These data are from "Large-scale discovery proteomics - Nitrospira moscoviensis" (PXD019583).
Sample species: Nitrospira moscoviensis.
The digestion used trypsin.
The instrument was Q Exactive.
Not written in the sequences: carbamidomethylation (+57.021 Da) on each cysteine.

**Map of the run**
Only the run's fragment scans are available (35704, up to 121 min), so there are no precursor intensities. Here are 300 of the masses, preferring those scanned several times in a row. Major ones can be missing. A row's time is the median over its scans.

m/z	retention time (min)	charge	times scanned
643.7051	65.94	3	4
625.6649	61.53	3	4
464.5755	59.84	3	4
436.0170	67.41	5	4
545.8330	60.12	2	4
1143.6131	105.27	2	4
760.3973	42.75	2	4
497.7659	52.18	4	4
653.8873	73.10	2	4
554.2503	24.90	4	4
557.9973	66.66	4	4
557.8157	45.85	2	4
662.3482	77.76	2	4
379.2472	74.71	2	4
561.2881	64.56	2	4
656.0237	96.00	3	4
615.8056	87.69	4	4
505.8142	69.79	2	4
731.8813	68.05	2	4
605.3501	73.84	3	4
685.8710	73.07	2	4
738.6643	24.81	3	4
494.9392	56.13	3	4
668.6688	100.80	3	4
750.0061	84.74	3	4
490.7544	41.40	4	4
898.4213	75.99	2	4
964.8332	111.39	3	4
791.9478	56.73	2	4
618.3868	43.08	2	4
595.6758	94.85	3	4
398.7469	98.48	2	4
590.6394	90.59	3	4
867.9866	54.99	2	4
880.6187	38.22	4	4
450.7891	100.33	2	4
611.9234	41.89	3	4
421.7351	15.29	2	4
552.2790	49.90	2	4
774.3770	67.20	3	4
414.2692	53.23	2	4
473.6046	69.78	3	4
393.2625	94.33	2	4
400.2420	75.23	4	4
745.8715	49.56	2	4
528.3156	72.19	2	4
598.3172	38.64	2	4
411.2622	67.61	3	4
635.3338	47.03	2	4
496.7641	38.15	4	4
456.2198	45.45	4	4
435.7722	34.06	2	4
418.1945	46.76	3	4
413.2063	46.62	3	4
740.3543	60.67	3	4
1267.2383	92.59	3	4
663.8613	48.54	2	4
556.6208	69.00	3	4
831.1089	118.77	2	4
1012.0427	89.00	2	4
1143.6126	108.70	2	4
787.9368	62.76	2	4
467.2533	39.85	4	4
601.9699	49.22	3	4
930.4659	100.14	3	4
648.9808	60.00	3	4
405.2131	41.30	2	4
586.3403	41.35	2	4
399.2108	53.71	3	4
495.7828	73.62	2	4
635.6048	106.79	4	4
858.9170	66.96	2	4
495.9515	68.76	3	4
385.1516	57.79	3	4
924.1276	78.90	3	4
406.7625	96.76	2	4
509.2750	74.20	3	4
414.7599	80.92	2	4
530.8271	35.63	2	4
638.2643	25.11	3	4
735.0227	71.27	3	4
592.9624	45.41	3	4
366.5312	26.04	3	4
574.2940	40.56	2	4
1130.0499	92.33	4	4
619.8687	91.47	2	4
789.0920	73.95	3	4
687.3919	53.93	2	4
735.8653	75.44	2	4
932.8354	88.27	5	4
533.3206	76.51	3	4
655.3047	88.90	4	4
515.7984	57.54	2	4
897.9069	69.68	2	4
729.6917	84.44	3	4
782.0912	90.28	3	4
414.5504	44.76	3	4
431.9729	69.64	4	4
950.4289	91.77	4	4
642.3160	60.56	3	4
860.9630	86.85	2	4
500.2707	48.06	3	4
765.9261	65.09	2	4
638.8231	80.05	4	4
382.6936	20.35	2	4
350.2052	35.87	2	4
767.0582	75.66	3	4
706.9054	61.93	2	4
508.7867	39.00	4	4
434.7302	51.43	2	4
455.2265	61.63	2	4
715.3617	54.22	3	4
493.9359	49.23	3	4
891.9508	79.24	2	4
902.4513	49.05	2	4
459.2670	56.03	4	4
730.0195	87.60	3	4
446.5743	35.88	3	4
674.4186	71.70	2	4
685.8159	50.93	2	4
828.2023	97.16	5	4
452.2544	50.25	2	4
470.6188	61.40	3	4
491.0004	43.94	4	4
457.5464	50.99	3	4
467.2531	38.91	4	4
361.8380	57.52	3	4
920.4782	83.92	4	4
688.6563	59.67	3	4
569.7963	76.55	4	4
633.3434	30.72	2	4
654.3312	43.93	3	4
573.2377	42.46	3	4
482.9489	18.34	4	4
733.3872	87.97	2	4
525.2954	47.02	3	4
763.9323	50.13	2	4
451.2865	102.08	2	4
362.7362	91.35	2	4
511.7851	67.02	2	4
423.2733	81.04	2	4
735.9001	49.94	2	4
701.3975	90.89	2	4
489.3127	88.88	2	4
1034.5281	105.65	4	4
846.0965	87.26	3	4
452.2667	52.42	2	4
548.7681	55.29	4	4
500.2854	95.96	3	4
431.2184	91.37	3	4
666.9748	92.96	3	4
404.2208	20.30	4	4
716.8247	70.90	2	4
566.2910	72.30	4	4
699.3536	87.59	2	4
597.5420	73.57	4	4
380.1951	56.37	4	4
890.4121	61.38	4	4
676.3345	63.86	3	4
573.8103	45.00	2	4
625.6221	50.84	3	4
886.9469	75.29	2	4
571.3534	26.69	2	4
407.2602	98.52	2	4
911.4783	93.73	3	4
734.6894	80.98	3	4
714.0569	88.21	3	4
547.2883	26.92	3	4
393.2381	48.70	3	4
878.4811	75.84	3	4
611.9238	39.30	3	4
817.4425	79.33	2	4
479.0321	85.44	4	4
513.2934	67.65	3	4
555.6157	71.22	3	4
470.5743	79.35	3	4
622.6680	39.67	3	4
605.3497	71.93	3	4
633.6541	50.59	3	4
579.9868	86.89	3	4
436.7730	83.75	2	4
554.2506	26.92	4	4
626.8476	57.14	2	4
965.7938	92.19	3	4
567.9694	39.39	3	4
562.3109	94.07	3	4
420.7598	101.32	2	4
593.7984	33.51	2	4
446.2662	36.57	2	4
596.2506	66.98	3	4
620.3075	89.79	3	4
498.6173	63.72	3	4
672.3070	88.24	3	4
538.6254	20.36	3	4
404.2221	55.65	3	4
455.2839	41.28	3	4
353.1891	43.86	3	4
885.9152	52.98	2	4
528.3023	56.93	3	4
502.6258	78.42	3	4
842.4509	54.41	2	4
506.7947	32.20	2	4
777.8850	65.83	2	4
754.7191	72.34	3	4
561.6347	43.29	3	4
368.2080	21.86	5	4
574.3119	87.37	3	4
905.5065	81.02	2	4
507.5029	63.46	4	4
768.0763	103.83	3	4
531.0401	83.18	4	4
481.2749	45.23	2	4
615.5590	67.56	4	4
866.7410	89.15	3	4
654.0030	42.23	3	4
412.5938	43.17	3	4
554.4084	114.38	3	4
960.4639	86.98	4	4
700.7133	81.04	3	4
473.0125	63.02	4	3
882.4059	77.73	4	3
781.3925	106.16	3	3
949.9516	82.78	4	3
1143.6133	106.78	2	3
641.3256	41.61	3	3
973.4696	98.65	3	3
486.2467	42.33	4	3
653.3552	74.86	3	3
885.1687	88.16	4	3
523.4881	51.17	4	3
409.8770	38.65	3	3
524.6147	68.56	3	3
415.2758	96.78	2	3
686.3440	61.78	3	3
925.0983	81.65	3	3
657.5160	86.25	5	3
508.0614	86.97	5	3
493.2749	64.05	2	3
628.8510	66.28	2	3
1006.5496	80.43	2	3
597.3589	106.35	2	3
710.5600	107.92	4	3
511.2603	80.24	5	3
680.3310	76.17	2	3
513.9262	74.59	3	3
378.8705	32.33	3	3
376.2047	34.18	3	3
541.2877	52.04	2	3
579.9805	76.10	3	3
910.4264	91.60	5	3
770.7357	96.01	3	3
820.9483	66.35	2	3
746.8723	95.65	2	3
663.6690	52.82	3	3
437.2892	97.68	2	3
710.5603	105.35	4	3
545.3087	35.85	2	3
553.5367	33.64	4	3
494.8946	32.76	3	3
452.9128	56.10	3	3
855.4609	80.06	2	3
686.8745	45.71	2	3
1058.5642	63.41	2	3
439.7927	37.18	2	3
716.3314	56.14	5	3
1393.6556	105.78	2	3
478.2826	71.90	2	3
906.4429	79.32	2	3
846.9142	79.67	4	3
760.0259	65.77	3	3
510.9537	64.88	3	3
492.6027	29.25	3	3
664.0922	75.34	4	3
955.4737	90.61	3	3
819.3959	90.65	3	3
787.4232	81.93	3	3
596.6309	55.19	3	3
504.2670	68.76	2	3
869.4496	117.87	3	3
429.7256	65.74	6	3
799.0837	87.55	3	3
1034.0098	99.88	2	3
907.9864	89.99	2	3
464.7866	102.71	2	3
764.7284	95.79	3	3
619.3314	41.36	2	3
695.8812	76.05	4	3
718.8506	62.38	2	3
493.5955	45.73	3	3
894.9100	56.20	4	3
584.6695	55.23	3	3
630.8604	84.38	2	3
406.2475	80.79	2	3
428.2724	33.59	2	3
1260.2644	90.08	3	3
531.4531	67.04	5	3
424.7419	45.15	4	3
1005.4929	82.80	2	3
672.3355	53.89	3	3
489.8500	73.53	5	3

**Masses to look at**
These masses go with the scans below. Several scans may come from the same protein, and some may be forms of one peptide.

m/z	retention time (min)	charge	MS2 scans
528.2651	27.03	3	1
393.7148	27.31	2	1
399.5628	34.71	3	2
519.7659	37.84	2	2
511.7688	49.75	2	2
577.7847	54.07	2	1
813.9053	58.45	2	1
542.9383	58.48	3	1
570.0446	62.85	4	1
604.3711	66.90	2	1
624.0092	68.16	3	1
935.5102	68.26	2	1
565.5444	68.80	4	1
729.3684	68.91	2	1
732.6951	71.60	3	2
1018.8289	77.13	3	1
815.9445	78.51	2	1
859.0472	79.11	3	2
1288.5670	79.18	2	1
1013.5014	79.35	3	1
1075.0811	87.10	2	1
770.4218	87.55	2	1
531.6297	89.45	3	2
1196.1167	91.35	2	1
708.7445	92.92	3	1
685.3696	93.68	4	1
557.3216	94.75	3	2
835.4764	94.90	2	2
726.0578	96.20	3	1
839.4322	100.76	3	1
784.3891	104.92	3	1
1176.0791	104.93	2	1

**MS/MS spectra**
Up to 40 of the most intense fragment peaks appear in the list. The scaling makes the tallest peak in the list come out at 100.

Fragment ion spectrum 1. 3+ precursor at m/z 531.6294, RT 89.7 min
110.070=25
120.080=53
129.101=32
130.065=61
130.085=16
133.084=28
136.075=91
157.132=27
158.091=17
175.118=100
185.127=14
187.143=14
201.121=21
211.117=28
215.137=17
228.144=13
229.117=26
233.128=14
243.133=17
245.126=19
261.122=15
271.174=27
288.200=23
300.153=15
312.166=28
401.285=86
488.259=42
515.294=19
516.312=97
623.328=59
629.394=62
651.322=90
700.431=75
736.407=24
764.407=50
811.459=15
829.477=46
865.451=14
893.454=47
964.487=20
Ions assigned:
- 175.118: y_1 +R
- 288.200: y_2 +L
- 401.285: y_3 +L
- 516.312: y_4 +D
- 629.394: y_5 +L
- 700.431: y_6 +A
- 829.477: y_7 +E
- 228.144: b_2 +AR
- 488.259: b_4 +PY
- 651.322: b_5 +Y
- 764.407: b_6 +L
- 893.454: b_7 +E
- 964.487: b_8 +A
- 158.091: y_1-NH3
- 271.174: y_2-NH3
- 811.459: y_7-H2O
- 211.117: b_2-NH3
- 623.328: a_5
- 736.407: a_6
- 865.451: a_7
- 157.132: internal AL-CO
- 185.127: internal AL
- 201.121: internal LD-CO
- 215.137: internal LE-CO
- 229.117: internal LD
- 233.128: internal PY-CO
- 243.133: internal LE
- 261.122: internal PY
- 300.153: internal ALD
- 136.075: Y immonium
Potential peptides:
1. ARPYYLEALDLLR - 99%
Source protein: Uncharacterized protein (NITMOv2_2444, A0A0K2GE28)

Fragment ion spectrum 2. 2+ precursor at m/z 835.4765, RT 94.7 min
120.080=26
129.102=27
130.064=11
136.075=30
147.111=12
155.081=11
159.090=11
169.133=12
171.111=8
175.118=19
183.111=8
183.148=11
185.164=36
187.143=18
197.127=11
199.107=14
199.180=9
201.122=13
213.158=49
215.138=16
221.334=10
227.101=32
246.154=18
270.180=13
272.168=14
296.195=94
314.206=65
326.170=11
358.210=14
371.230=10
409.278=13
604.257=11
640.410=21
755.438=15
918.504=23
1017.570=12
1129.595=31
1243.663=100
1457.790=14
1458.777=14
Ions assigned:
- 175.118: y_1 +R
- 272.168: y_2 +P
- 640.410: y_6
- 755.438: y_7 +D
- 918.504: y_8 +Y
- 1017.570: y_9 +V
- 1243.663: y_11 +PE
- 1457.790: y_13 +TL
- 213.158: b_2 +IV
- 314.206: b_3 +T
- 296.195: b_3-H2O
- 409.278: b_4-H2O
- 185.164: a_2
- 169.133: internal VP-CO
- 183.111: internal VT-H2O
- 187.143: internal TL-CO
- 197.127: internal VP
- 199.107: internal PE-CO
- 201.122: internal VT
- 215.138: internal TL
- 227.101: internal PE
- 270.180: internal IVG
- 326.170: internal PEV
- 604.257: internal PEVYD
- 136.075: Y immonium
Potential peptides:
1. IVTLPEVYDIVGVPR - 99%
Source protein: Phosphoenolpyruvate mutase (pepM, A0A0K2G853)

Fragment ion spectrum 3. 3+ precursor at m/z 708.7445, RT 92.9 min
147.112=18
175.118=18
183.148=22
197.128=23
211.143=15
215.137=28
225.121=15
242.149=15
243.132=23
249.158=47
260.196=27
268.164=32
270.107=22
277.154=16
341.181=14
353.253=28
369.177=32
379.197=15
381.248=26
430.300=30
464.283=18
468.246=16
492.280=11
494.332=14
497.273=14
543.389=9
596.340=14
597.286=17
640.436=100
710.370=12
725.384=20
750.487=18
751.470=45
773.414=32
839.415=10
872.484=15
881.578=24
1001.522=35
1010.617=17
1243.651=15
Ions assigned:
- 147.112: y_1 +K
- 260.196: y_2 +L
- 430.300: y_4 +GI
- 543.389: y_5 +I
- 640.436: y_6 +P
- 881.578: y_8 +IQ
- 1010.617: y_9 +E
- 277.154: b_2 +YL
- 773.414: b_7
- 872.484: b_8 +V
- 1001.522: b_9 +E
- 1243.651: b_11 +LE
- 751.470: y_7-NH3
- 249.158: a_2
- 183.148: internal PI-CO
- 211.143: internal PI
- 215.137: internal EL-CO
- 225.121: internal EL-H2O
- 242.149: internal IQ
- 243.132: internal EL
- 268.164: internal PIG
- 270.107: internal PGD
- 369.177: internal PGDV
- 381.248: internal PIGI
- 468.246: internal EIQP
- 494.332: internal PIGIL
- 597.286: internal PGDVVE
Potential peptides:
1. YLKPGDVVELEIQPIGILK - 99%
Source protein: Putative Fumarylacetoacetase (NITMOv2_0062, A0A0K2G6M8)

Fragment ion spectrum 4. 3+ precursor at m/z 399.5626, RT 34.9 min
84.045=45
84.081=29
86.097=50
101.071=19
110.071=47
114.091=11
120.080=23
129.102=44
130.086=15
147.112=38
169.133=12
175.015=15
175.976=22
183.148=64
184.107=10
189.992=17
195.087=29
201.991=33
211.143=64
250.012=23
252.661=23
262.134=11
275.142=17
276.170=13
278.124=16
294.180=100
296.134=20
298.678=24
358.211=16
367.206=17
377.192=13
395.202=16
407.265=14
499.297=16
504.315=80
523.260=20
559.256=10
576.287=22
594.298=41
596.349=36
Ions assigned:
- 147.112: y_1 +K
- 294.180: y_2 +F
- 407.265: y_3 +I
- 504.315: y_4 +P
- 252.661: y_4^2
- 195.087: b_2 +GH
- 296.134: b_3 +T
- 395.202: b_4 +V
- 523.260: b_5 +Q
- 262.134: b_5^2
- 594.298: b_6 +A
- 129.102: y_1-H2O
- 130.086: y_1-NH3
- 276.170: y_2-H2O
- 278.124: b_3-H2O
- 377.192: b_4-H2O
- 576.287: b_6-H2O
- 367.206: a_4
- 183.148: internal PI-CO
- 211.143: internal PI
- 358.211: internal PIF
- 84.045: Q-NH3 immonium
- 84.081: K-NH3 immonium
- 86.097: L/I immonium
- 101.071: Q immonium
- 110.071: H immonium
- 120.080: F immonium
Potential peptides:
1. GHTVQAVPIFK - 99%
Source protein: Phosphoenolpyruvate mutase (pepM, A0A0K2G853)

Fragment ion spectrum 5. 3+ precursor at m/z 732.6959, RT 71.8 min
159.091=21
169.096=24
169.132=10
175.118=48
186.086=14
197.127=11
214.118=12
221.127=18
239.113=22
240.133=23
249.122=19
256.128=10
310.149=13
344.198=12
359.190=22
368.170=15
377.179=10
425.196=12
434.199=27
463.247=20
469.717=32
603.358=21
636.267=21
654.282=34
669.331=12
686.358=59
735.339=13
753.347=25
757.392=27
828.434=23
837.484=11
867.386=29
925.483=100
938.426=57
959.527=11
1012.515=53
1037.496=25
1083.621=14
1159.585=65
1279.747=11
Ions assigned:
- 175.118: y_1 +R
- 686.358: y_5
- 757.392: y_6 +A
- 828.434: y_7 +A
- 925.483: y_8 +P
- 463.247: y_8^2
- 1012.515: y_9 +S
- 1159.585: y_10 +F
- 239.113: b_2 +TH
- 310.149: b_3 +A
- 654.282: b_7
- 753.347: b_8 +V
- 377.179: b_8^2
- 867.386: b_9 +N
- 434.199: b_9^2
- 938.426: b_10 +A
- 469.717: b_10^2
- 1037.496: b_11 +V
- 669.331: y_5-NH3
- 636.267: b_7-H2O
- 735.339: b_8-H2O
- 368.170: b_8-H2O^2
- 425.196: b_9-H2O^2
- 169.096: internal PA
- 186.086: internal NA
- 214.118: internal VN
- 240.133: internal PAA
- 256.128: internal SPA
- 159.091: W immonium
Potential peptides:
1. THAEGGTVNAVFSPAAPLWDR - 99%
Source protein: Uncharacterized protein (NITMOv2_2498, A0A0K2GD89)

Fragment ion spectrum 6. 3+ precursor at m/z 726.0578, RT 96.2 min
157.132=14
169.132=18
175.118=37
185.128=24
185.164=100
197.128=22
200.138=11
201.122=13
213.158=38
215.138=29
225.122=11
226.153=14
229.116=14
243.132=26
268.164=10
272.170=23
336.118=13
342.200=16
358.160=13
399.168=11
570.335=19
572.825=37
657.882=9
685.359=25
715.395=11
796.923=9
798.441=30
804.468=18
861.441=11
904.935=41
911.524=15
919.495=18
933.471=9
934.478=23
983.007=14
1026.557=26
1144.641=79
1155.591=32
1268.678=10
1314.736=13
Ions assigned:
- 175.118: y_1 +R
- 804.468: y_6
- 919.495: y_7 +D
- 1144.641: y_9 +PK
- 572.825: y_9^2
- 1314.736: y_11 +GL
- 657.882: y_11^2
- 715.395: y_12^2 +D
- 796.923: y_13^2 +Y
- 861.441: y_14^2 +E
- 213.158: b_2 +LV
- 342.200: b_3 +E
- 185.164: a_2
- 201.122: internal VE-CO
- 215.138: internal EL-CO
- 225.122: internal EL-H2O
- 226.153: internal PK
- 229.116: internal VE
- 243.132: internal EL
- 268.164: internal GLP
- 336.118: internal YDG
Potential peptides:
1. LVELEYDGLPKDFLQQLR - 99%
Source protein: Putative Peptidase M16 (NITMOv2_4602, A0A0K2GJE6)
Likely interfering peptide: LAIEDLLDQGLPR (2+), giving b_2 185.128, y_2 272.170, y_5 570.335, y_6 685.359, y_7 798.441, y_8 911.524, y_9 1026.557, y_10 1155.591, y_11 1268.678

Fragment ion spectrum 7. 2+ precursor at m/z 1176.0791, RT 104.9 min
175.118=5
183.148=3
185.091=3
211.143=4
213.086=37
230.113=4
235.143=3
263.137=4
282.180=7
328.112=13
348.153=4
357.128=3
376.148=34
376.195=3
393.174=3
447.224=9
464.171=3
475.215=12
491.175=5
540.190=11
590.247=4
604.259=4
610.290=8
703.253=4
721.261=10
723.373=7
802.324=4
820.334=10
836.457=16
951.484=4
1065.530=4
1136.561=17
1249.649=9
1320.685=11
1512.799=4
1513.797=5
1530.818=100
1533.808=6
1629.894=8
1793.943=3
Ions assigned:
- 175.118: y_1 +R
- 610.290: y_6
- 723.373: y_7 +L
- 836.457: y_8 +I
- 951.484: y_9 +D
- 1065.530: y_10 +N
- 1136.561: y_11 +A
- 1249.649: y_12 +I
- 1320.685: y_13 +A
- 1530.818: y_15 +PL
- 1629.894: y_16 +V
- 721.261: b_6
- 820.334: b_7 +V
- 1512.799: y_15-H2O
- 1513.797: y_15-NH3
- 213.086: b_2-H2O
- 328.112: b_3-H2O
- 540.190: b_5-H2O
- 703.253: b_6-H2O
- 802.324: b_7-H2O
- 183.148: internal PL-CO
- 211.143: internal PL
- 235.143: internal YV-CO
- 263.137: internal YV
- 282.180: internal PLA
- 376.148: internal PDY
- 475.215: internal PDYV
- 491.175: internal DPDY
Potential peptides:
1. ETDPDYVPLAIANDILGGSSFR at M+1 - 99%
Source protein: Putative Peptidase M16 (NITMOv2_4602, A0A0K2GJE6)

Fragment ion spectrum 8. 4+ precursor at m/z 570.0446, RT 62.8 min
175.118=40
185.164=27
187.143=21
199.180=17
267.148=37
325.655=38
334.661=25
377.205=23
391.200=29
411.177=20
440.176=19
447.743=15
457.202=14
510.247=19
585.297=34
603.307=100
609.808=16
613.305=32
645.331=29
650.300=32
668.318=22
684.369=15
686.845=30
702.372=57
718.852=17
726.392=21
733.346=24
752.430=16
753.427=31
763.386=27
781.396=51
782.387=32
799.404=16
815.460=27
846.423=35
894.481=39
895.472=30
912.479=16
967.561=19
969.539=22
Ions assigned:
- 175.118: y_1 +R
- 609.808: y_11^2
- 645.331: y_12^2 +A
- 718.852: y_13^2 +M[Oxidation]
- 613.305: b_6
- 726.392: b_7 +L
- 684.369: b_13^2
- 686.845: y_13-CH4SO^2
Potential peptides:
1. HYLGAALLM[Oxidation]AGRPAEAEAVYR at M+2 - 65%
2. another sequence or form - 35%
Source protein: Uncharacterized protein (NITMOv2_4828, A0A0K2GJT0), if the peptide is right

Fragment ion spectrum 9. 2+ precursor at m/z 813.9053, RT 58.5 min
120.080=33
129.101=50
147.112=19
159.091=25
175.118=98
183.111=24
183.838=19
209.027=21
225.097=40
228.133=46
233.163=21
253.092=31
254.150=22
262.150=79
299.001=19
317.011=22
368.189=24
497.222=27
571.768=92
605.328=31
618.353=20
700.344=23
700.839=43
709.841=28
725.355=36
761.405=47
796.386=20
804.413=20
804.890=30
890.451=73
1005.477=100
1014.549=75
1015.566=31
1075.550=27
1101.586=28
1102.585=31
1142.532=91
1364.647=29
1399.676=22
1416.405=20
Ions assigned:
- 175.118: y_1 +R
- 605.328: y_4 +WLM
- 761.405: y_6 +GV
- 890.451: y_7 +E
- 1005.477: y_8 +D
- 1142.532: y_9 +H
- 571.768: y_9^2
- 1399.676: y_12 +TGV
- 700.344: y_12^2
- 228.133: b_2 +LN
- 368.189: b_4-H2O
- 804.890: precursor-H2O^2
- 225.097: internal HD-CO
- 253.092: internal HD
- 159.091: W immonium
Potential peptides:
1. LNTGVHDEGVWLMR - 99%
Source protein: Putative Peptidase M16 (NITMOv2_4602, A0A0K2GJE6)

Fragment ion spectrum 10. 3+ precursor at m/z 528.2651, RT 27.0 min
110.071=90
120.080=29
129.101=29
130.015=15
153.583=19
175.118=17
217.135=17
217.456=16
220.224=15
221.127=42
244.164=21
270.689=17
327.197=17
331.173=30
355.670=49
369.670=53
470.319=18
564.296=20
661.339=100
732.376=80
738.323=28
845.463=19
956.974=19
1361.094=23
Ions assigned:
- 175.118: y_1 +R
- 564.296: y_4 +NQF
- 661.339: y_5 +P
- 331.173: y_5^2
- 732.376: y_6 +A
- 845.463: y_7 +I
- 738.323: b_6
- 369.670: b_6^2
- 221.127: a_2
- 110.071: H immonium
- 120.080: F immonium
Potential peptides:
1. TFHSQHIAPNQFR - 90%
Source protein: Phytanoyl-CoA dioxygenase (NITMOv2_1349, A0A0K2GB10)

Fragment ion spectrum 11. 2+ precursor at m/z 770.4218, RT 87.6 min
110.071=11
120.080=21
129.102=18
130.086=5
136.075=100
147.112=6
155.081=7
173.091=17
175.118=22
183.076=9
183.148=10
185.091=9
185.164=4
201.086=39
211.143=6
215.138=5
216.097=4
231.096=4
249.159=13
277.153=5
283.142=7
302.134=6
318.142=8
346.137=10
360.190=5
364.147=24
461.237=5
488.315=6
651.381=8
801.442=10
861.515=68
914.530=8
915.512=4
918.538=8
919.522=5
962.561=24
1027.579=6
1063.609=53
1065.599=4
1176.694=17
Ions assigned:
- 175.118: y_1 +R
- 488.315: y_4 +SLI
- 651.381: y_5 +Y
- 861.515: y_7 +PI
- 962.561: y_8 +T
- 1063.609: y_9 +T
- 1176.694: y_10 +L
- 201.086: b_2 +EA
- 364.147: b_3 +Y
- 183.076: b_2-H2O
- 346.137: b_3-H2O
- 173.091: a_2
- 183.148: internal PI-CO
- 211.143: internal PI
- 215.138: internal LT
- 249.159: internal YL-CO
- 277.153: internal YL
- 461.237: internal PIYS
- 136.075: Y immonium
Potential peptides:
1. EAYLTTPIYSLIR - 99%
Source protein: Uncharacterized protein (NITMOv2_4828, A0A0K2GJT0)

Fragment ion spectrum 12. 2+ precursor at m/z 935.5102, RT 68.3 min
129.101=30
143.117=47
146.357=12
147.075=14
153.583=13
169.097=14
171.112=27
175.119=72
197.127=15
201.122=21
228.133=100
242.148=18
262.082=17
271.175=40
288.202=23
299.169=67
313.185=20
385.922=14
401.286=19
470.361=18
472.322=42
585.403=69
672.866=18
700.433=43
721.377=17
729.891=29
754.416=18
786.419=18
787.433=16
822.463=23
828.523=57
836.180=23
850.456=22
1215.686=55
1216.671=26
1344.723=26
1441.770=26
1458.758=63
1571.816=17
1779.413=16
Ions assigned:
- 175.119: y_1 +R
- 288.202: y_2 +I
- 401.286: y_3 +L
- 472.322: y_4 +A
- 585.403: y_5 +I
- 700.433: y_6 +D
- 828.523: y_7 +K
- 1215.686: y_10 +CNI
- 1344.723: y_11 +E
- 672.866: y_11^2
- 1458.758: y_12 +N
- 729.891: y_12^2
- 786.419: y_13^2 +L
- 850.456: y_15^2 +GA
- 171.112: b_2 +AV
- 228.133: b_3 +G
- 299.169: b_4 +A
- 271.175: y_2-NH3
- 721.377: y_12-NH3^2
- 143.117: a_2
- 242.148: internal GAL
Potential peptides:
1. AVGALNECNIKDIALIR - 99%
Source protein: Phosphoenolpyruvate mutase (pepM, A0A0K2G853)

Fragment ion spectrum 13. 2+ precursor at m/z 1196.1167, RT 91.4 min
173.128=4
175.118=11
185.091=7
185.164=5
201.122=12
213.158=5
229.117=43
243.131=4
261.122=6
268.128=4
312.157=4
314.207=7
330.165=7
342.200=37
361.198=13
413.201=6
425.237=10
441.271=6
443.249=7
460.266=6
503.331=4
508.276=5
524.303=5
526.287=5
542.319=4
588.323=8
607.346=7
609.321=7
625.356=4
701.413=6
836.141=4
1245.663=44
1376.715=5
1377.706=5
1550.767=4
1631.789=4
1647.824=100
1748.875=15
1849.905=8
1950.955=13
Ions assigned:
- 175.118: y_1 +R
- 361.198: y_2 +W
- 460.266: y_3 +V
- 588.323: y_4 +Q
- 701.413: y_5 +I
- 1245.663: y_10
- 1376.715: y_11 +M
- 1550.767: y_13 +SS
- 1647.824: y_14 +P
- 1748.875: y_15 +T
- 1849.905: y_16 +T
- 1950.955: y_17 +T
- 229.117: b_2 +VE
- 342.200: b_3 +I
- 441.271: b_4 +V
- 542.319: b_5 +T
- 443.249: y_3-NH3
- 524.303: b_5-H2O
- 625.356: b_6-H2O
- 201.122: a_2
- 314.207: a_3
- 185.091: internal PS
- 185.164: internal IV-CO
- 213.158: internal IV
- 243.131: internal EI
Potential peptides:
1. VEIVTTTPSSMPQGYVIQVWR - 99%
Source protein: Uncharacterized protein (NITMOv2_2883, A0A0K2GEK4)

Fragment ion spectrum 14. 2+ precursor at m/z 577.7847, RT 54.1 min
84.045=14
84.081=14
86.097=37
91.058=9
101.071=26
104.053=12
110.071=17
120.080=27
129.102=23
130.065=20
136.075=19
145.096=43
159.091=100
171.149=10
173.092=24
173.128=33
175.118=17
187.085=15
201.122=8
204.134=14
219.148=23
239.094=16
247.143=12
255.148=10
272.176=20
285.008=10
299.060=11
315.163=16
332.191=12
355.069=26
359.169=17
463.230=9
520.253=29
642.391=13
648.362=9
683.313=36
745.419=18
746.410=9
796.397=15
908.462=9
Ions assigned:
- 204.134: y_2 +GK
- 332.191: y_3 +Q
- 463.230: y_4 +M
- 520.253: y_5 +G
- 683.313: y_6 +Y
- 796.397: y_7 +L
- 173.092: b_2 +TA
- 359.169: b_3 +W
- 129.102: y_1-H2O
- 315.163: y_3-NH3
- 145.096: a_2
- 84.045: Q-NH3 immonium
- 84.081: K-NH3 immonium
- 86.097: L/I immonium
- 101.071: Q immonium
- 104.053: M immonium
- 136.075: Y immonium
- 159.091: W immonium
Potential peptides:
1. TAWLYGMQGK - 99%
Source protein: dTDP-4-dehydrorhamnose reductase (rfbD, A0A0K2GG00)

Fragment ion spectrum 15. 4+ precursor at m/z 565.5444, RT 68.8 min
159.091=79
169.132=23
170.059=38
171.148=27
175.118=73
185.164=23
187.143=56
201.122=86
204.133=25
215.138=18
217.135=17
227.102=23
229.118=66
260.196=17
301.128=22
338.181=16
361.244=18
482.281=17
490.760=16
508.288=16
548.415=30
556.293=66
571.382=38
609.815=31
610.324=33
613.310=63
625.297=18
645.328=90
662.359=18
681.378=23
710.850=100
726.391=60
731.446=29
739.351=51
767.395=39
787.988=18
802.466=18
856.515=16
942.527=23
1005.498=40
Ions assigned:
- 175.118: y_1 +R
- 338.181: y_2 +Y
- 508.288: y_4 +AV
- 1005.498: y_9
- 609.815: y_11^2 +GR
- 645.328: y_12^2 +A
- 710.850: y_13^2 +M
- 767.395: y_14^2 +L
- 301.128: b_2 +HY
- 613.310: b_6
- 726.391: b_7 +L
Potential peptides:
1. HYLGAALLMAGRPAEAEAVYR - 99%
Source protein: Uncharacterized protein (NITMOv2_4828, A0A0K2GJT0)

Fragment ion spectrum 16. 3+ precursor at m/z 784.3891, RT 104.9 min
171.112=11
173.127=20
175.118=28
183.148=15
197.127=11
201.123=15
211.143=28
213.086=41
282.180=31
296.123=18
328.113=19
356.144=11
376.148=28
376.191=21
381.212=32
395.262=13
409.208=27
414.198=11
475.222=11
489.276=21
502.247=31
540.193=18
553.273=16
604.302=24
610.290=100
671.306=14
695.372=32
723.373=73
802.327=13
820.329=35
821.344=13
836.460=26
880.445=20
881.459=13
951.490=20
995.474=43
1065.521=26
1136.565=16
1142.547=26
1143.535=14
Ions assigned:
- 175.118: y_1 +R
- 553.273: y_5
- 610.290: y_6 +G
- 723.373: y_7 +L
- 836.460: y_8 +I
- 951.490: y_9 +D
- 1065.521: y_10 +N
- 1136.565: y_11 +A
- 820.329: b_7
- 213.086: b_2-H2O
- 328.113: b_3-H2O
- 540.193: b_5-H2O
- 802.327: b_7-H2O
- 171.112: internal LG
- 183.148: internal PL-CO
- 197.127: internal VP
- 211.143: internal PL
- 282.180: internal PLA
- 376.148: internal PDY
- 395.262: internal PLAI
- 414.198: internal IAND
Potential peptides:
1. ETDPDYVPLAIANDILGGSSFR at M+1 - 90%
Source protein: Putative Peptidase M16 (NITMOv2_4602, A0A0K2GJE6)

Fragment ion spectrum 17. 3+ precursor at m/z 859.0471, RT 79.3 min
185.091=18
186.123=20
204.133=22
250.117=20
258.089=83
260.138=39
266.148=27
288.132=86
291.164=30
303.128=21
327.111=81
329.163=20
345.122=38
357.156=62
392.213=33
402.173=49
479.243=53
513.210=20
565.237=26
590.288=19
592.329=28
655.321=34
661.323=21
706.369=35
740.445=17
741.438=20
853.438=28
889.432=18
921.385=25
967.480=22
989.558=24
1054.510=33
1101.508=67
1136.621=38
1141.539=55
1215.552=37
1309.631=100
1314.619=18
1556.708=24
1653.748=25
Ions assigned:
- 204.133: y_2 +GK
- 291.164: y_3 +S
- 392.213: y_4 +T
- 479.243: y_5 +S
- 592.329: y_6 +L
- 706.369: y_7 +N
- 853.438: y_8 +F
- 967.480: y_9 +N
- 1054.510: y_10 +S
- 1141.539: y_11 +S
- 1309.631: y_13 +PA
- 655.321: y_13^2
- 1653.748: y_16 +PSC
- 288.132: b_2 +TW
- 402.173: b_3 +N
- 565.237: b_4 +Y
- 921.385: b_7 +PCV
- 186.123: y_2-H2O
- 260.138: a_2
- 185.091: internal PS
- 258.089: internal PC
- 327.111: internal PSC-H2O
- 345.122: internal PSC
- 357.156: internal PCV
- 513.210: internal PSCPA
Potential peptides:
1. TWNYPCVPSCPASSNFNLSTSGK at M+1 - 99%
Source protein: Uncharacterized protein (NITMOv2_2883, A0A0K2GEK4)

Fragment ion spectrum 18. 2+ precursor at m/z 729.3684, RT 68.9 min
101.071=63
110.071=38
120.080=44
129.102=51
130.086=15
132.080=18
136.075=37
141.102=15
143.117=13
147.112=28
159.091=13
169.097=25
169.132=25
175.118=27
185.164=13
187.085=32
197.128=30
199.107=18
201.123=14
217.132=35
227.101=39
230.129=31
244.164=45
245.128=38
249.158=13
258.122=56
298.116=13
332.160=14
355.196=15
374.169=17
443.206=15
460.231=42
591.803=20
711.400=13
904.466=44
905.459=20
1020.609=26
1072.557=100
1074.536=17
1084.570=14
Ions assigned:
- 175.118: y_1 +R
- 460.231: y_4 +PGM
- 904.466: y_8
- 1072.557: y_10 +PA
- 258.122: b_2 +AW
- 443.206: y_4-NH3
- 230.129: a_2
- 332.160: internal PAY
- 101.071: Q immonium
- 136.075: Y immonium
- 159.091: W immonium
Potential peptides:
1. AWQPAPAYLPGMR - 90%
Source protein: Uncharacterized protein (NITMOv2_2498, A0A0K2GD89)

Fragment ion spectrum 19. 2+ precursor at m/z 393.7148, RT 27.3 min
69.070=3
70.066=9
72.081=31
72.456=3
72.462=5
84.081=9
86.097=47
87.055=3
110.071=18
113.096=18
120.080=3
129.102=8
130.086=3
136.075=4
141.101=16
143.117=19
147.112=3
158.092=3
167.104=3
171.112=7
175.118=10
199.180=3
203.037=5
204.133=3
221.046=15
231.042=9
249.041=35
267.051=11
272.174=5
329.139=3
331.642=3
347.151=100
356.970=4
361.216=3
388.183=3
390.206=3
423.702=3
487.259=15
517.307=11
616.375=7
Ions assigned:
- 175.118: y_1 +R
- 390.206: y_4 +SGA
- 487.259: y_5 +P
- 158.092: y_1-NH3
- 272.174: a_2
- 70.066: P immonium
- 86.097: L/I immonium
Potential peptides:
1. LWPSGAR - 95%
Source protein: DUF420 domain-containing protein (NITMOv2_3653, A0A0K2GGG1)

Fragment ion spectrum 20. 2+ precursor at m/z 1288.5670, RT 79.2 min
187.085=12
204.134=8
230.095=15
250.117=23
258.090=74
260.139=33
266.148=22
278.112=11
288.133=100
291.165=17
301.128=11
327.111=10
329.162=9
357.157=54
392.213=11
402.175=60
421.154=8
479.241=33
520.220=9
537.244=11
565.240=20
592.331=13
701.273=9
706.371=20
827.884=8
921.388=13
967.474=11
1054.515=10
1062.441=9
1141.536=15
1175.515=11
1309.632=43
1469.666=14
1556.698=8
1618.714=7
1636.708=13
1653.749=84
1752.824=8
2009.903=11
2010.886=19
Ions assigned:
- 204.134: y_2 +GK
- 291.165: y_3 +S
- 392.213: y_4 +T
- 479.241: y_5 +S
- 592.331: y_6 +L
- 706.371: y_7 +N
- 967.474: y_9 +NF
- 1054.515: y_10 +S
- 1141.536: y_11 +S
- 1309.632: y_13 +PA
- 1469.666: y_14 +C
- 1556.698: y_15 +S
- 1653.749: y_16 +P
- 1752.824: y_17 +V
- 2009.903: y_19 +PC
- 288.133: b_2 +TW
- 402.175: b_3 +N
- 565.240: b_4 +Y
- 921.388: b_7 +PCV
- 1636.708: y_16-NH3
- 260.139: a_2
- 537.244: a_4
- 230.095: internal PC-CO
- 250.117: internal NY-CO
- 258.090: internal PC
- 278.112: internal NY
- 301.128: internal WN
- 357.157: internal PCV
- 421.154: internal YPC
- 520.220: internal YPCV
- 701.273: internal PCVPSC
Potential peptides:
1. TWNYPCVPSCPASSNFNLSTSGK at M+2 - 99%
Source protein: Uncharacterized protein (NITMOv2_2883, A0A0K2GEK4)

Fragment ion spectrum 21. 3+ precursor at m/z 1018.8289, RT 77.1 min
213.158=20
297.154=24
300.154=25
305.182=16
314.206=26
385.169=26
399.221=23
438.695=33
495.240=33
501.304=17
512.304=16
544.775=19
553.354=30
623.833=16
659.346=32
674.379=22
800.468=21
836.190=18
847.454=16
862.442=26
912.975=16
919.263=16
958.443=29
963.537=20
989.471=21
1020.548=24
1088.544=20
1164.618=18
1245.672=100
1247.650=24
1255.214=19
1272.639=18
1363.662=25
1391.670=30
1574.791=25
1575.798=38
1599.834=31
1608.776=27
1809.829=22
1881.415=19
Ions assigned:
- 800.468: y_6
- 963.537: y_7 +Y
- 1020.548: y_8 +G
- 1245.672: y_10 +PQ
- 438.695: b_7^2
- 989.471: b_8 +I
- 495.240: b_8^2
- 1088.544: b_9 +V
- 544.775: b_9^2
- 1391.670: b_12 +TTT
- 1575.798: b_14 +PS
- 1809.829: b_16 +SM[Oxidation]
- 1599.834: y_14-CH4SO
- 1272.639: b_11-H2O
- 300.154: internal TTP
- 314.206: internal IVT
Potential peptides:
1. M[Oxidation]ENTRVEIVTTTPSSM[Oxidation]PQGYVIQVWR - 90%
Source protein: Uncharacterized protein (NITMOv2_2883, A0A0K2GEK4)

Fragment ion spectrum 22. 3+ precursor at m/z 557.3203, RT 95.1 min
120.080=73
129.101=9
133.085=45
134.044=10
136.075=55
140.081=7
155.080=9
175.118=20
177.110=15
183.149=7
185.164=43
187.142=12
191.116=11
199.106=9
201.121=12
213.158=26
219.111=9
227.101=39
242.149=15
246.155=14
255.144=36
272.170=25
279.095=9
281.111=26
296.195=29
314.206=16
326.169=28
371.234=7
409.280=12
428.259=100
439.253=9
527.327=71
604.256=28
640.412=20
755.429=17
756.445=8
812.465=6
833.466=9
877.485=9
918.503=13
Same neutral mass as scan 2, at another charge and at about the same time. Recurring here: scan 2's b_2, b_3, y_1, y_2, y_6, y_7 and y_8.
Ions assigned:
- 175.118: y_1 +R
- 272.170: y_2 +P
- 371.234: y_3 +V
- 428.259: y_4 +G
- 527.327: y_5 +V
- 640.412: y_6 +I
- 755.429: y_7 +D
- 918.503: y_8 +Y
- 213.158: b_2 +IV
- 314.206: b_3 +T
- 255.144: y_2-NH3
- 296.195: b_3-H2O
- 409.280: b_4-H2O
- 185.164: a_2
- 199.106: internal PE-CO
- 201.121: internal VT
- 227.101: internal PE
- 279.095: internal YD
- 326.169: internal PEV
- 439.253: internal LPEV
- 604.256: internal PEVYD
- 136.075: Y immonium
Potential peptides:
1. IVTLPEVYDIVGVPR - 99%
Source protein: Phosphoenolpyruvate mutase (pepM, A0A0K2G853)

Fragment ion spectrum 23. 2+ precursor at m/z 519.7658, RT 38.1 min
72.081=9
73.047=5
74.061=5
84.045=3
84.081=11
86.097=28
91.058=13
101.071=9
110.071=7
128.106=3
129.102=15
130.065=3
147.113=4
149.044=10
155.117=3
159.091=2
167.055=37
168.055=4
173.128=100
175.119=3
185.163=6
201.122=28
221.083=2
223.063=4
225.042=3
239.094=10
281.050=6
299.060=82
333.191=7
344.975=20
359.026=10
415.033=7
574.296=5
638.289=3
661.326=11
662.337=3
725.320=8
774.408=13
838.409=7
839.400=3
Ions assigned:
- 147.113: y_1 +K
- 333.191: y_2 +W
- 638.289: y_5 +GTM[Oxidation]
- 725.320: y_6 +S
- 838.409: y_7 +L
- 201.122: b_2 +TV
- 129.102: y_1-H2O
- 574.296: y_5-CH4SO
- 661.326: y_6-CH4SO
- 774.408: y_7-CH4SO
- 74.061: a_1
- 173.128: a_2
- 72.081: V immonium
- 84.081: K-NH3 immonium
- 86.097: L/I immonium
- 159.091: W immonium
Potential peptides:
1. TVLSGTM[Oxidation]WK - 99%
Source protein: Uncharacterized protein (NITMOv2_2883, A0A0K2GEK4)

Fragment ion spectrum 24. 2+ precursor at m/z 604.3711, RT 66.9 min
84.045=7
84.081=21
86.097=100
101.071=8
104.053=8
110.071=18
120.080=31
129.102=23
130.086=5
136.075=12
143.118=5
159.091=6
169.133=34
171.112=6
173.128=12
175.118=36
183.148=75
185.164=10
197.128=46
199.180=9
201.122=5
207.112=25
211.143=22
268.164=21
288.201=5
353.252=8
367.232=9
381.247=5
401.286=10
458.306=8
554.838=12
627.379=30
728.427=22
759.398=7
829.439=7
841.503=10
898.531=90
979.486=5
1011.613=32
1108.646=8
Ions assigned:
- 175.118: y_1 +R
- 288.201: y_2 +I
- 401.286: y_3 +L
- 627.379: y_5 +PE
- 728.427: y_6 +T
- 841.503: y_7 +L
- 898.531: y_8 +G
- 1011.613: y_9 +I
- 554.838: y_10^2 +P
- 197.128: b_2 +VP
- 367.232: b_4 +IG
- 169.133: a_2
- 143.118: internal IG-CO
- 171.112: internal IG
- 183.148: internal PI-CO
- 211.143: internal PI
- 268.164: internal PIG
- 381.247: internal PIGL
- 84.045: E-H2O immonium
- 86.097: L/I immonium
Potential peptides:
1. VPIGLTPELIR - 99%
Source protein: Phytanoyl-CoA dioxygenase (NITMOv2_1349, A0A0K2GB10)

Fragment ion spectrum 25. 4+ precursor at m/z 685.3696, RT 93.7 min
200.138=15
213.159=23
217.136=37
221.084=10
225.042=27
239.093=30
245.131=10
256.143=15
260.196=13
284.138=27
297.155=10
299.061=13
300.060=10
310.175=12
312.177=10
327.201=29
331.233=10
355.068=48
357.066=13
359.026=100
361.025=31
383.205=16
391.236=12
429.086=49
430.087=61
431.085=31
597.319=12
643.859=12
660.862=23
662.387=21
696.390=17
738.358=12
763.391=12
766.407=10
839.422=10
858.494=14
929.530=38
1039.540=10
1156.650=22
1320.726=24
Ions assigned:
- 312.177: y_2 +HR
- 1039.540: y_8
- 1320.726: y_11 +PLA
- 660.862: y_11^2
- 696.390: y_12^2 +A
- 597.319: b_6
Potential peptides:
1. TPPSLTPAQAPWVAPLAEVEKLEHR at M+1 - 60%
2. another sequence or form - 40%
Source protein: Uncharacterized protein (NITMOv2_2498, A0A0K2GD89), if the peptide is right

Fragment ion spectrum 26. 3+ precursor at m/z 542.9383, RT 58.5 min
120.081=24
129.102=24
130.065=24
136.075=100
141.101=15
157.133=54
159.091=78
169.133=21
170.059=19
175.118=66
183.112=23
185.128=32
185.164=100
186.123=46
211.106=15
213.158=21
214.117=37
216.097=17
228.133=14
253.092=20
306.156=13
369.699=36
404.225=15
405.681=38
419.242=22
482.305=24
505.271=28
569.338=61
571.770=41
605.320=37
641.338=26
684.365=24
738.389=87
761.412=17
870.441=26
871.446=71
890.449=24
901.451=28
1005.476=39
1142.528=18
Same neutral mass as scan 9, in a different charge state and at about the same time. The peaks in common include scan 9's b_2, y_1, y_4, y_6, y_7, y_8, y_9 and y_9^2.
Ions assigned:
- 175.118: y_1 +R
- 306.156: y_2 +M
- 419.242: y_3 +L
- 605.320: y_4 +W
- 761.412: y_6 +GV
- 890.449: y_7 +E
- 1005.476: y_8 +D
- 1142.528: y_9 +H
- 571.770: y_9^2
- 228.133: b_2 +LN
- 211.106: b_2-NH3
- 159.091: W immonium
Potential peptides:
1. LNTGVHDEGVWLMR - 99%
Source protein: Putative Peptidase M16 (NITMOv2_4602, A0A0K2GJE6)
Likely interfering peptide: VIWDSPPLR (2+), giving b_2 213.158, y_4 482.305, y_5 569.338, y_6 684.365, y_7 870.441

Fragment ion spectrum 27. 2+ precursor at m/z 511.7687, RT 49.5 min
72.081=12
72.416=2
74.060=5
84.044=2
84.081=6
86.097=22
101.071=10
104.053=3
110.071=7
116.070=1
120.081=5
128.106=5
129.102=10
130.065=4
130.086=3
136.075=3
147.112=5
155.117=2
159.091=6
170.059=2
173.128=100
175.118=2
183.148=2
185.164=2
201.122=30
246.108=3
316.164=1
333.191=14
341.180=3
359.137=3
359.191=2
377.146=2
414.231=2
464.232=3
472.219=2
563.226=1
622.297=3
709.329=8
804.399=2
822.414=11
Relative to scan 23, the neutral mass is about 15.99 Da lighter. Shared peaks include that scan's b_2, y_1 and y_2. Moved by the same mass: scan 23's y_5 to 622.297, y_6 to 709.329, y_7 to 822.414.
Ions assigned:
- 147.112: y_1 +K
- 333.191: y_2 +W
- 464.232: y_3 +M
- 622.297: y_5 +GT
- 709.329: y_6 +S
- 822.414: y_7 +L
- 201.122: b_2 +TV
- 129.102: y_1-H2O
- 130.086: y_1-NH3
- 316.164: y_2-NH3
- 804.399: y_7-H2O
- 74.060: a_1
- 173.128: a_2
- 246.108: internal SGT
- 359.191: internal LSGT
- 377.146: internal SGTM
- 72.081: V immonium
- 84.081: K-NH3 immonium
- 86.097: L/I immonium
- 104.053: M immonium
- 159.091: W immonium
Potential peptides:
1. TVLSGTMWK - 99%
Source protein: Uncharacterized protein (NITMOv2_2883, A0A0K2GEK4)

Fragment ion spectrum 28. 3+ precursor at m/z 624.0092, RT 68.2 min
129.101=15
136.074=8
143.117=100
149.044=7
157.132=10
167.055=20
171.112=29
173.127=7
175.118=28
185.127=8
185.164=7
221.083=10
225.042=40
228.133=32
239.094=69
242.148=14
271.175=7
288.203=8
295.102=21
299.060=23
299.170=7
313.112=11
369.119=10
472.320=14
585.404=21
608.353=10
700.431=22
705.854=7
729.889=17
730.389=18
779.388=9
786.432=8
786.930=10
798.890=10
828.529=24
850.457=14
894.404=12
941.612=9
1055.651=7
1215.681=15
Same neutral mass as scan 12, in a different charge state and at about the same time. Shared peaks include that scan's y_4, y_5, y_6, y_7, y_10, y_12^2, y_13^2 and y_15^2.
Ions assigned:
- 175.118: y_1 +R
- 288.203: y_2 +I
- 472.320: y_4 +AL
- 585.404: y_5 +I
- 700.431: y_6 +D
- 828.529: y_7 +K
- 941.612: y_8 +I
- 1055.651: y_9 +N
- 1215.681: y_10 +C
- 608.353: y_10^2
- 729.889: y_12^2 +NE
- 786.432: y_13^2 +L
- 850.457: y_15^2 +GA
- 171.112: b_2 +AV
- 228.133: b_3 +G
- 299.170: b_4 +A
- 271.175: y_2-NH3
- 143.117: a_2
- 157.132: internal AL-CO
- 185.127: internal AL
- 242.148: internal GAL
- 730.389: y_12^2 M+1
- 786.930: y_13^2 M+1
Potential peptides:
1. AVGALNECNIKDIALIR - 99%
Source protein: Phosphoenolpyruvate mutase (pepM, A0A0K2G853)

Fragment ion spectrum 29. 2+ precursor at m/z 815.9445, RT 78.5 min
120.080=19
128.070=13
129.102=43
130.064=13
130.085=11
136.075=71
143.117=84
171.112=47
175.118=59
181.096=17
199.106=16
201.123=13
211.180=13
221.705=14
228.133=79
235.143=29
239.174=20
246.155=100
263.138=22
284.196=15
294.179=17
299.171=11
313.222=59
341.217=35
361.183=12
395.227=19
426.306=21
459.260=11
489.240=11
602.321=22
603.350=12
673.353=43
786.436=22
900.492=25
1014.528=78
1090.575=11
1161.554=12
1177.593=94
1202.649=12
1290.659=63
Ions assigned:
- 175.118: y_1 +R
- 246.155: y_2 +A
- 361.183: y_3 +D
- 489.240: y_4 +Q
- 602.321: y_5 +L
- 673.353: y_6 +A
- 786.436: y_7 +L
- 900.492: y_8 +N
- 1014.528: y_9 +N
- 1177.593: y_10 +Y
- 1290.659: y_11 +L
- 171.112: b_2 +GL
- 228.133: b_3 +G
- 341.217: b_4 +I
- 143.117: a_2
- 313.222: a_4
- 284.196: internal LGI
- 299.171: internal NLA
- 136.075: Y immonium
Potential peptides:
1. GLGILYNNLALQDAR - 99%
Source protein: Uncharacterized protein (NITMOv2_2444, A0A0K2GE28)

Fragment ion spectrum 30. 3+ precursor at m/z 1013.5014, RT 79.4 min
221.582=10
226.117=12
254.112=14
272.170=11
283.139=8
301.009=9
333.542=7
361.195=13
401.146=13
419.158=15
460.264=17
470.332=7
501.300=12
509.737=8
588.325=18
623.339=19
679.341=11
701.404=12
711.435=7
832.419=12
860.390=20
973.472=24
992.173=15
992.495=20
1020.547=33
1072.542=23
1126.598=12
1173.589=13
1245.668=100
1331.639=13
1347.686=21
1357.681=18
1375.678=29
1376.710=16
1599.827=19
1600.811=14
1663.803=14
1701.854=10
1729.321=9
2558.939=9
Relative to scan 21, this peptide measures about 15.98 Da lighter. Shared peaks include that scan's y_8 and y_10. Shifted by that mass: that scan's b_8 to 973.472, b_9 to 1072.542, b_12 to 1375.678.
Ions assigned:
- 361.195: y_2 +WR
- 460.264: y_3 +V
- 588.325: y_4 +Q
- 701.404: y_5 +I
- 1020.547: y_8 +GYV
- 1245.668: y_10 +PQ
- 623.339: y_10^2
- 1663.803: y_14
- 832.419: y_14^2
- 860.390: b_7
- 973.472: b_8 +I
- 1072.542: b_9 +V
- 1173.589: b_10 +T
- 1375.678: b_12 +TT
- 1599.827: y_14-CH4SO
- 1357.681: b_12-H2O
- 679.341: b_12-H2O^2
- 1347.686: a_12
- 992.173: precursor-CH4SO^3
- 226.117: internal PQ
- 283.139: internal PQG
- 419.158: internal PSSM[Oxidation]
Potential peptides:
1. MENTRVEIVTTTPSSM[Oxidation]PQGYVIQVWR - 90%
Source protein: Uncharacterized protein (NITMOv2_2883, A0A0K2GEK4)

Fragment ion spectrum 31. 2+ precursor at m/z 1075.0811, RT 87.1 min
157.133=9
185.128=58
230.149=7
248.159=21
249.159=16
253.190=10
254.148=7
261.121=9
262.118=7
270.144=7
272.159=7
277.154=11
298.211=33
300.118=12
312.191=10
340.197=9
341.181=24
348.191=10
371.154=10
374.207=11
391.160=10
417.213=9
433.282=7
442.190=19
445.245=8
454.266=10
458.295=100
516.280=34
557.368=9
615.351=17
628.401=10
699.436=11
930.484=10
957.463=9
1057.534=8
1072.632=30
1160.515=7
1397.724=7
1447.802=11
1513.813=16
Ions assigned:
- 248.159: y_2 +TK
- 458.295: y_4 +PL
- 557.368: y_5 +V
- 628.401: y_6 +A
- 699.436: y_7 +A
- 1072.632: y_10 +PYI
- 1513.813: y_15
- 185.128: b_2 +IA
- 298.211: b_3 +L
- 230.149: y_2-H2O
- 157.133: a_2
- 249.159: internal LY-CO
- 261.121: internal PY
- 277.154: internal LY
- 300.118: internal PSD
- 312.191: internal PLT
- 348.191: internal ALY
- 371.154: internal PSDA
- 374.207: internal PYI
- 442.190: internal PSDAA
- 445.245: internal APYI
- 516.280: internal PYIAA
- 615.351: internal PYIAAV
Potential peptides:
1. IALYSSPSDAAPYIAAVPLTK at M+1 - 90%
Source protein: Uncharacterized protein (NITMOv2_4014, A0A0K2GHF9)

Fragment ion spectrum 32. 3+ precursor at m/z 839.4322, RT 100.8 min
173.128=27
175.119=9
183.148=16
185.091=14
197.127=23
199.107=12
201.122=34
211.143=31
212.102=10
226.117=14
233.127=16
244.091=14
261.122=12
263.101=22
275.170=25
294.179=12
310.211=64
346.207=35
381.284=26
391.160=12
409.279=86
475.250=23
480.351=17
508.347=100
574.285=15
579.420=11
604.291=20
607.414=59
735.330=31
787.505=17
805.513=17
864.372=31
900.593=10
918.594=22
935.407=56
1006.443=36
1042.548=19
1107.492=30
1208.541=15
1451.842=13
Ions assigned:
- 275.170: y_3 +GAK
- 346.207: y_4 +A
- 475.250: y_5 +E
- 604.291: y_6 +E
- 735.330: y_7 +M
- 864.372: y_8 +E
- 935.407: y_9 +A
- 1006.443: y_10 +A
- 1107.492: y_11 +T
- 1208.541: y_12 +T
- 197.127: b_2 +VP
- 310.211: b_3 +L
- 409.279: b_4 +V
- 508.347: b_5 +V
- 607.414: b_6 +V
- 805.513: b_8 +PT
- 918.594: b_9 +I
- 201.122: y_2-NH3
- 787.505: b_8-H2O
- 900.593: b_9-H2O
- 381.284: a_4
- 480.351: a_5
- 579.420: a_6
- 183.148: internal PL-CO
- 199.107: internal PT
- 211.143: internal PL
- 244.091: internal DQ
- 263.101: internal FD
- 391.160: internal FDQ
- 574.285: internal PTIFD
Potential peptides:
1. VPLVVVPTIFDQTTAAEMEEAGAK - 99%
Source protein: Phosphoenolpyruvate mutase (pepM, A0A0K2G853)

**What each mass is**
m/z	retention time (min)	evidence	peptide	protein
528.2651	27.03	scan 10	TFHSQHIAPNQFR	Phytanoyl-CoA dioxygenase (A0A0K2GB10)
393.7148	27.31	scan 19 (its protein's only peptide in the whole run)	LWPSGAR	DUF420 domain-containing protein (A0A0K2GGG1) (rests on one peptide)
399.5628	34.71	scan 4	GHTVQAVPIFK	pepM
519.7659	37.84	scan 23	TVLSGTM[Oxidation]WK	Uncharacterized protein (A0A0K2GEK4)
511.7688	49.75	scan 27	TVLSGTMWK	Uncharacterized protein (A0A0K2GEK4)
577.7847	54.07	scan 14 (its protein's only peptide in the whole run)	TAWLYGMQGK	rfbD (rests on one peptide)
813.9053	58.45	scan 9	LNTGVHDEGVWLMR	Putative Peptidase M16 (A0A0K2GJE6)
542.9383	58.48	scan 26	LNTGVHDEGVWLMR	Putative Peptidase M16 (A0A0K2GJE6)
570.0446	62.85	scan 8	HYLGAALLM[Oxidation]AGRPAEAEAVYR at M+2 (uncertain)	Uncharacterized protein (A0A0K2GJT0), if the peptide is right
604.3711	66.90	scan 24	VPIGLTPELIR	Phytanoyl-CoA dioxygenase (A0A0K2GB10)
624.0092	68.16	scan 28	AVGALNECNIKDIALIR	pepM
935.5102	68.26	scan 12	AVGALNECNIKDIALIR	pepM
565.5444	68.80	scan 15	HYLGAALLMAGRPAEAEAVYR	Uncharacterized protein (A0A0K2GJT0)
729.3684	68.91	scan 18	AWQPAPAYLPGMR	Uncharacterized protein (A0A0K2GD89)
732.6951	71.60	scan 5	THAEGGTVNAVFSPAAPLWDR	Uncharacterized protein (A0A0K2GD89)
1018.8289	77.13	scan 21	M[Oxidation]ENTRVEIVTTTPSSM[Oxidation]PQGYVIQVWR	Uncharacterized protein (A0A0K2GEK4)
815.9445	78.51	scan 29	GLGILYNNLALQDAR	Uncharacterized protein (A0A0K2GE28)
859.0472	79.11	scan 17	TWNYPCVPSCPASSNFNLSTSGK at M+1	Uncharacterized protein (A0A0K2GEK4)
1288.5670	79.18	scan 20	TWNYPCVPSCPASSNFNLSTSGK at M+2	Uncharacterized protein (A0A0K2GEK4)
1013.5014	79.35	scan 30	MENTRVEIVTTTPSSM[Oxidation]PQGYVIQVWR	Uncharacterized protein (A0A0K2GEK4)
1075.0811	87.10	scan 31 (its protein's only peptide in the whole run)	IALYSSPSDAAPYIAAVPLTK at M+1	Uncharacterized protein (A0A0K2GHF9) (rests on one peptide)
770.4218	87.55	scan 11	EAYLTTPIYSLIR	Uncharacterized protein (A0A0K2GJT0)
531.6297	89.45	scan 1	ARPYYLEALDLLR	Uncharacterized protein (A0A0K2GE28)
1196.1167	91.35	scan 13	VEIVTTTPSSMPQGYVIQVWR	Uncharacterized protein (A0A0K2GEK4)
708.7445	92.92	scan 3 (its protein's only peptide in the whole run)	YLKPGDVVELEIQPIGILK	Putative Fumarylacetoacetase (A0A0K2G6M8) (rests on one peptide)
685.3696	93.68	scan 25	TPPSLTPAQAPWVAPLAEVEKLEHR at M+1 (uncertain)	Uncharacterized protein (A0A0K2GD89), if the peptide is right
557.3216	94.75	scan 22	IVTLPEVYDIVGVPR	pepM
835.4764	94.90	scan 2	IVTLPEVYDIVGVPR	pepM
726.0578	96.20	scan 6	LVELEYDGLPKDFLQQLR	Putative Peptidase M16 (A0A0K2GJE6)
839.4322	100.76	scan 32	VPLVVVPTIFDQTTAAEMEEAGAK	pepM
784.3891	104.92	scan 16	ETDPDYVPLAIANDILGGSSFR at M+1	Putative Peptidase M16 (A0A0K2GJE6)
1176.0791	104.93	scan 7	ETDPDYVPLAIANDILGGSSFR at M+1	Putative Peptidase M16 (A0A0K2GJE6)

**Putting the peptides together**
- Scans 1 and 29: 2 peptides of Uncharacterized protein (NITMOv2_2444, A0A0K2GE28). These scans cover residues 101-113 and 120-134 of its 254 residues.
- Scans 2, 4, 12, 22, 28 and 32: 4 peptides of Phosphoenolpyruvate mutase (pepM, A0A0K2G853). These scans cover residues 207-230, 266-280, 332-348 and 529-539 of its 559 residues.
- Scans 5 and 18: 2 peptides of Uncharacterized protein (NITMOv2_2498, A0A0K2GD89). These scans cover residues 109-129 and 142-154 of its 430 residues. Scan 25 may belong here too.
- Scans 6, 7, 9, 16 and 26: 3 peptides of Putative Peptidase M16 (NITMOv2_4602, A0A0K2GJE6). These scans cover residues 309-330, 351-364 and 421-438 of its 492 residues.
- Scans 10 and 24: 2 peptides of Phytanoyl-CoA dioxygenase (NITMOv2_1349, A0A0K2GB10). These scans cover residues 149-159 and 225-237 of its 252 residues.
- Scans 11 and 15: 2 peptides of Uncharacterized protein (NITMOv2_4828, A0A0K2GJT0). These scans cover residues 372-384 and 503-523 of its 575 residues. Scan 8 may belong here too.
- Scans 13, 17, 20, 21, 23, 27 and 30: 4 peptides of Uncharacterized protein (NITMOv2_2883, A0A0K2GEK4). These scans cover residues 101-126, 145-153 and 186-208 of its 388 residues.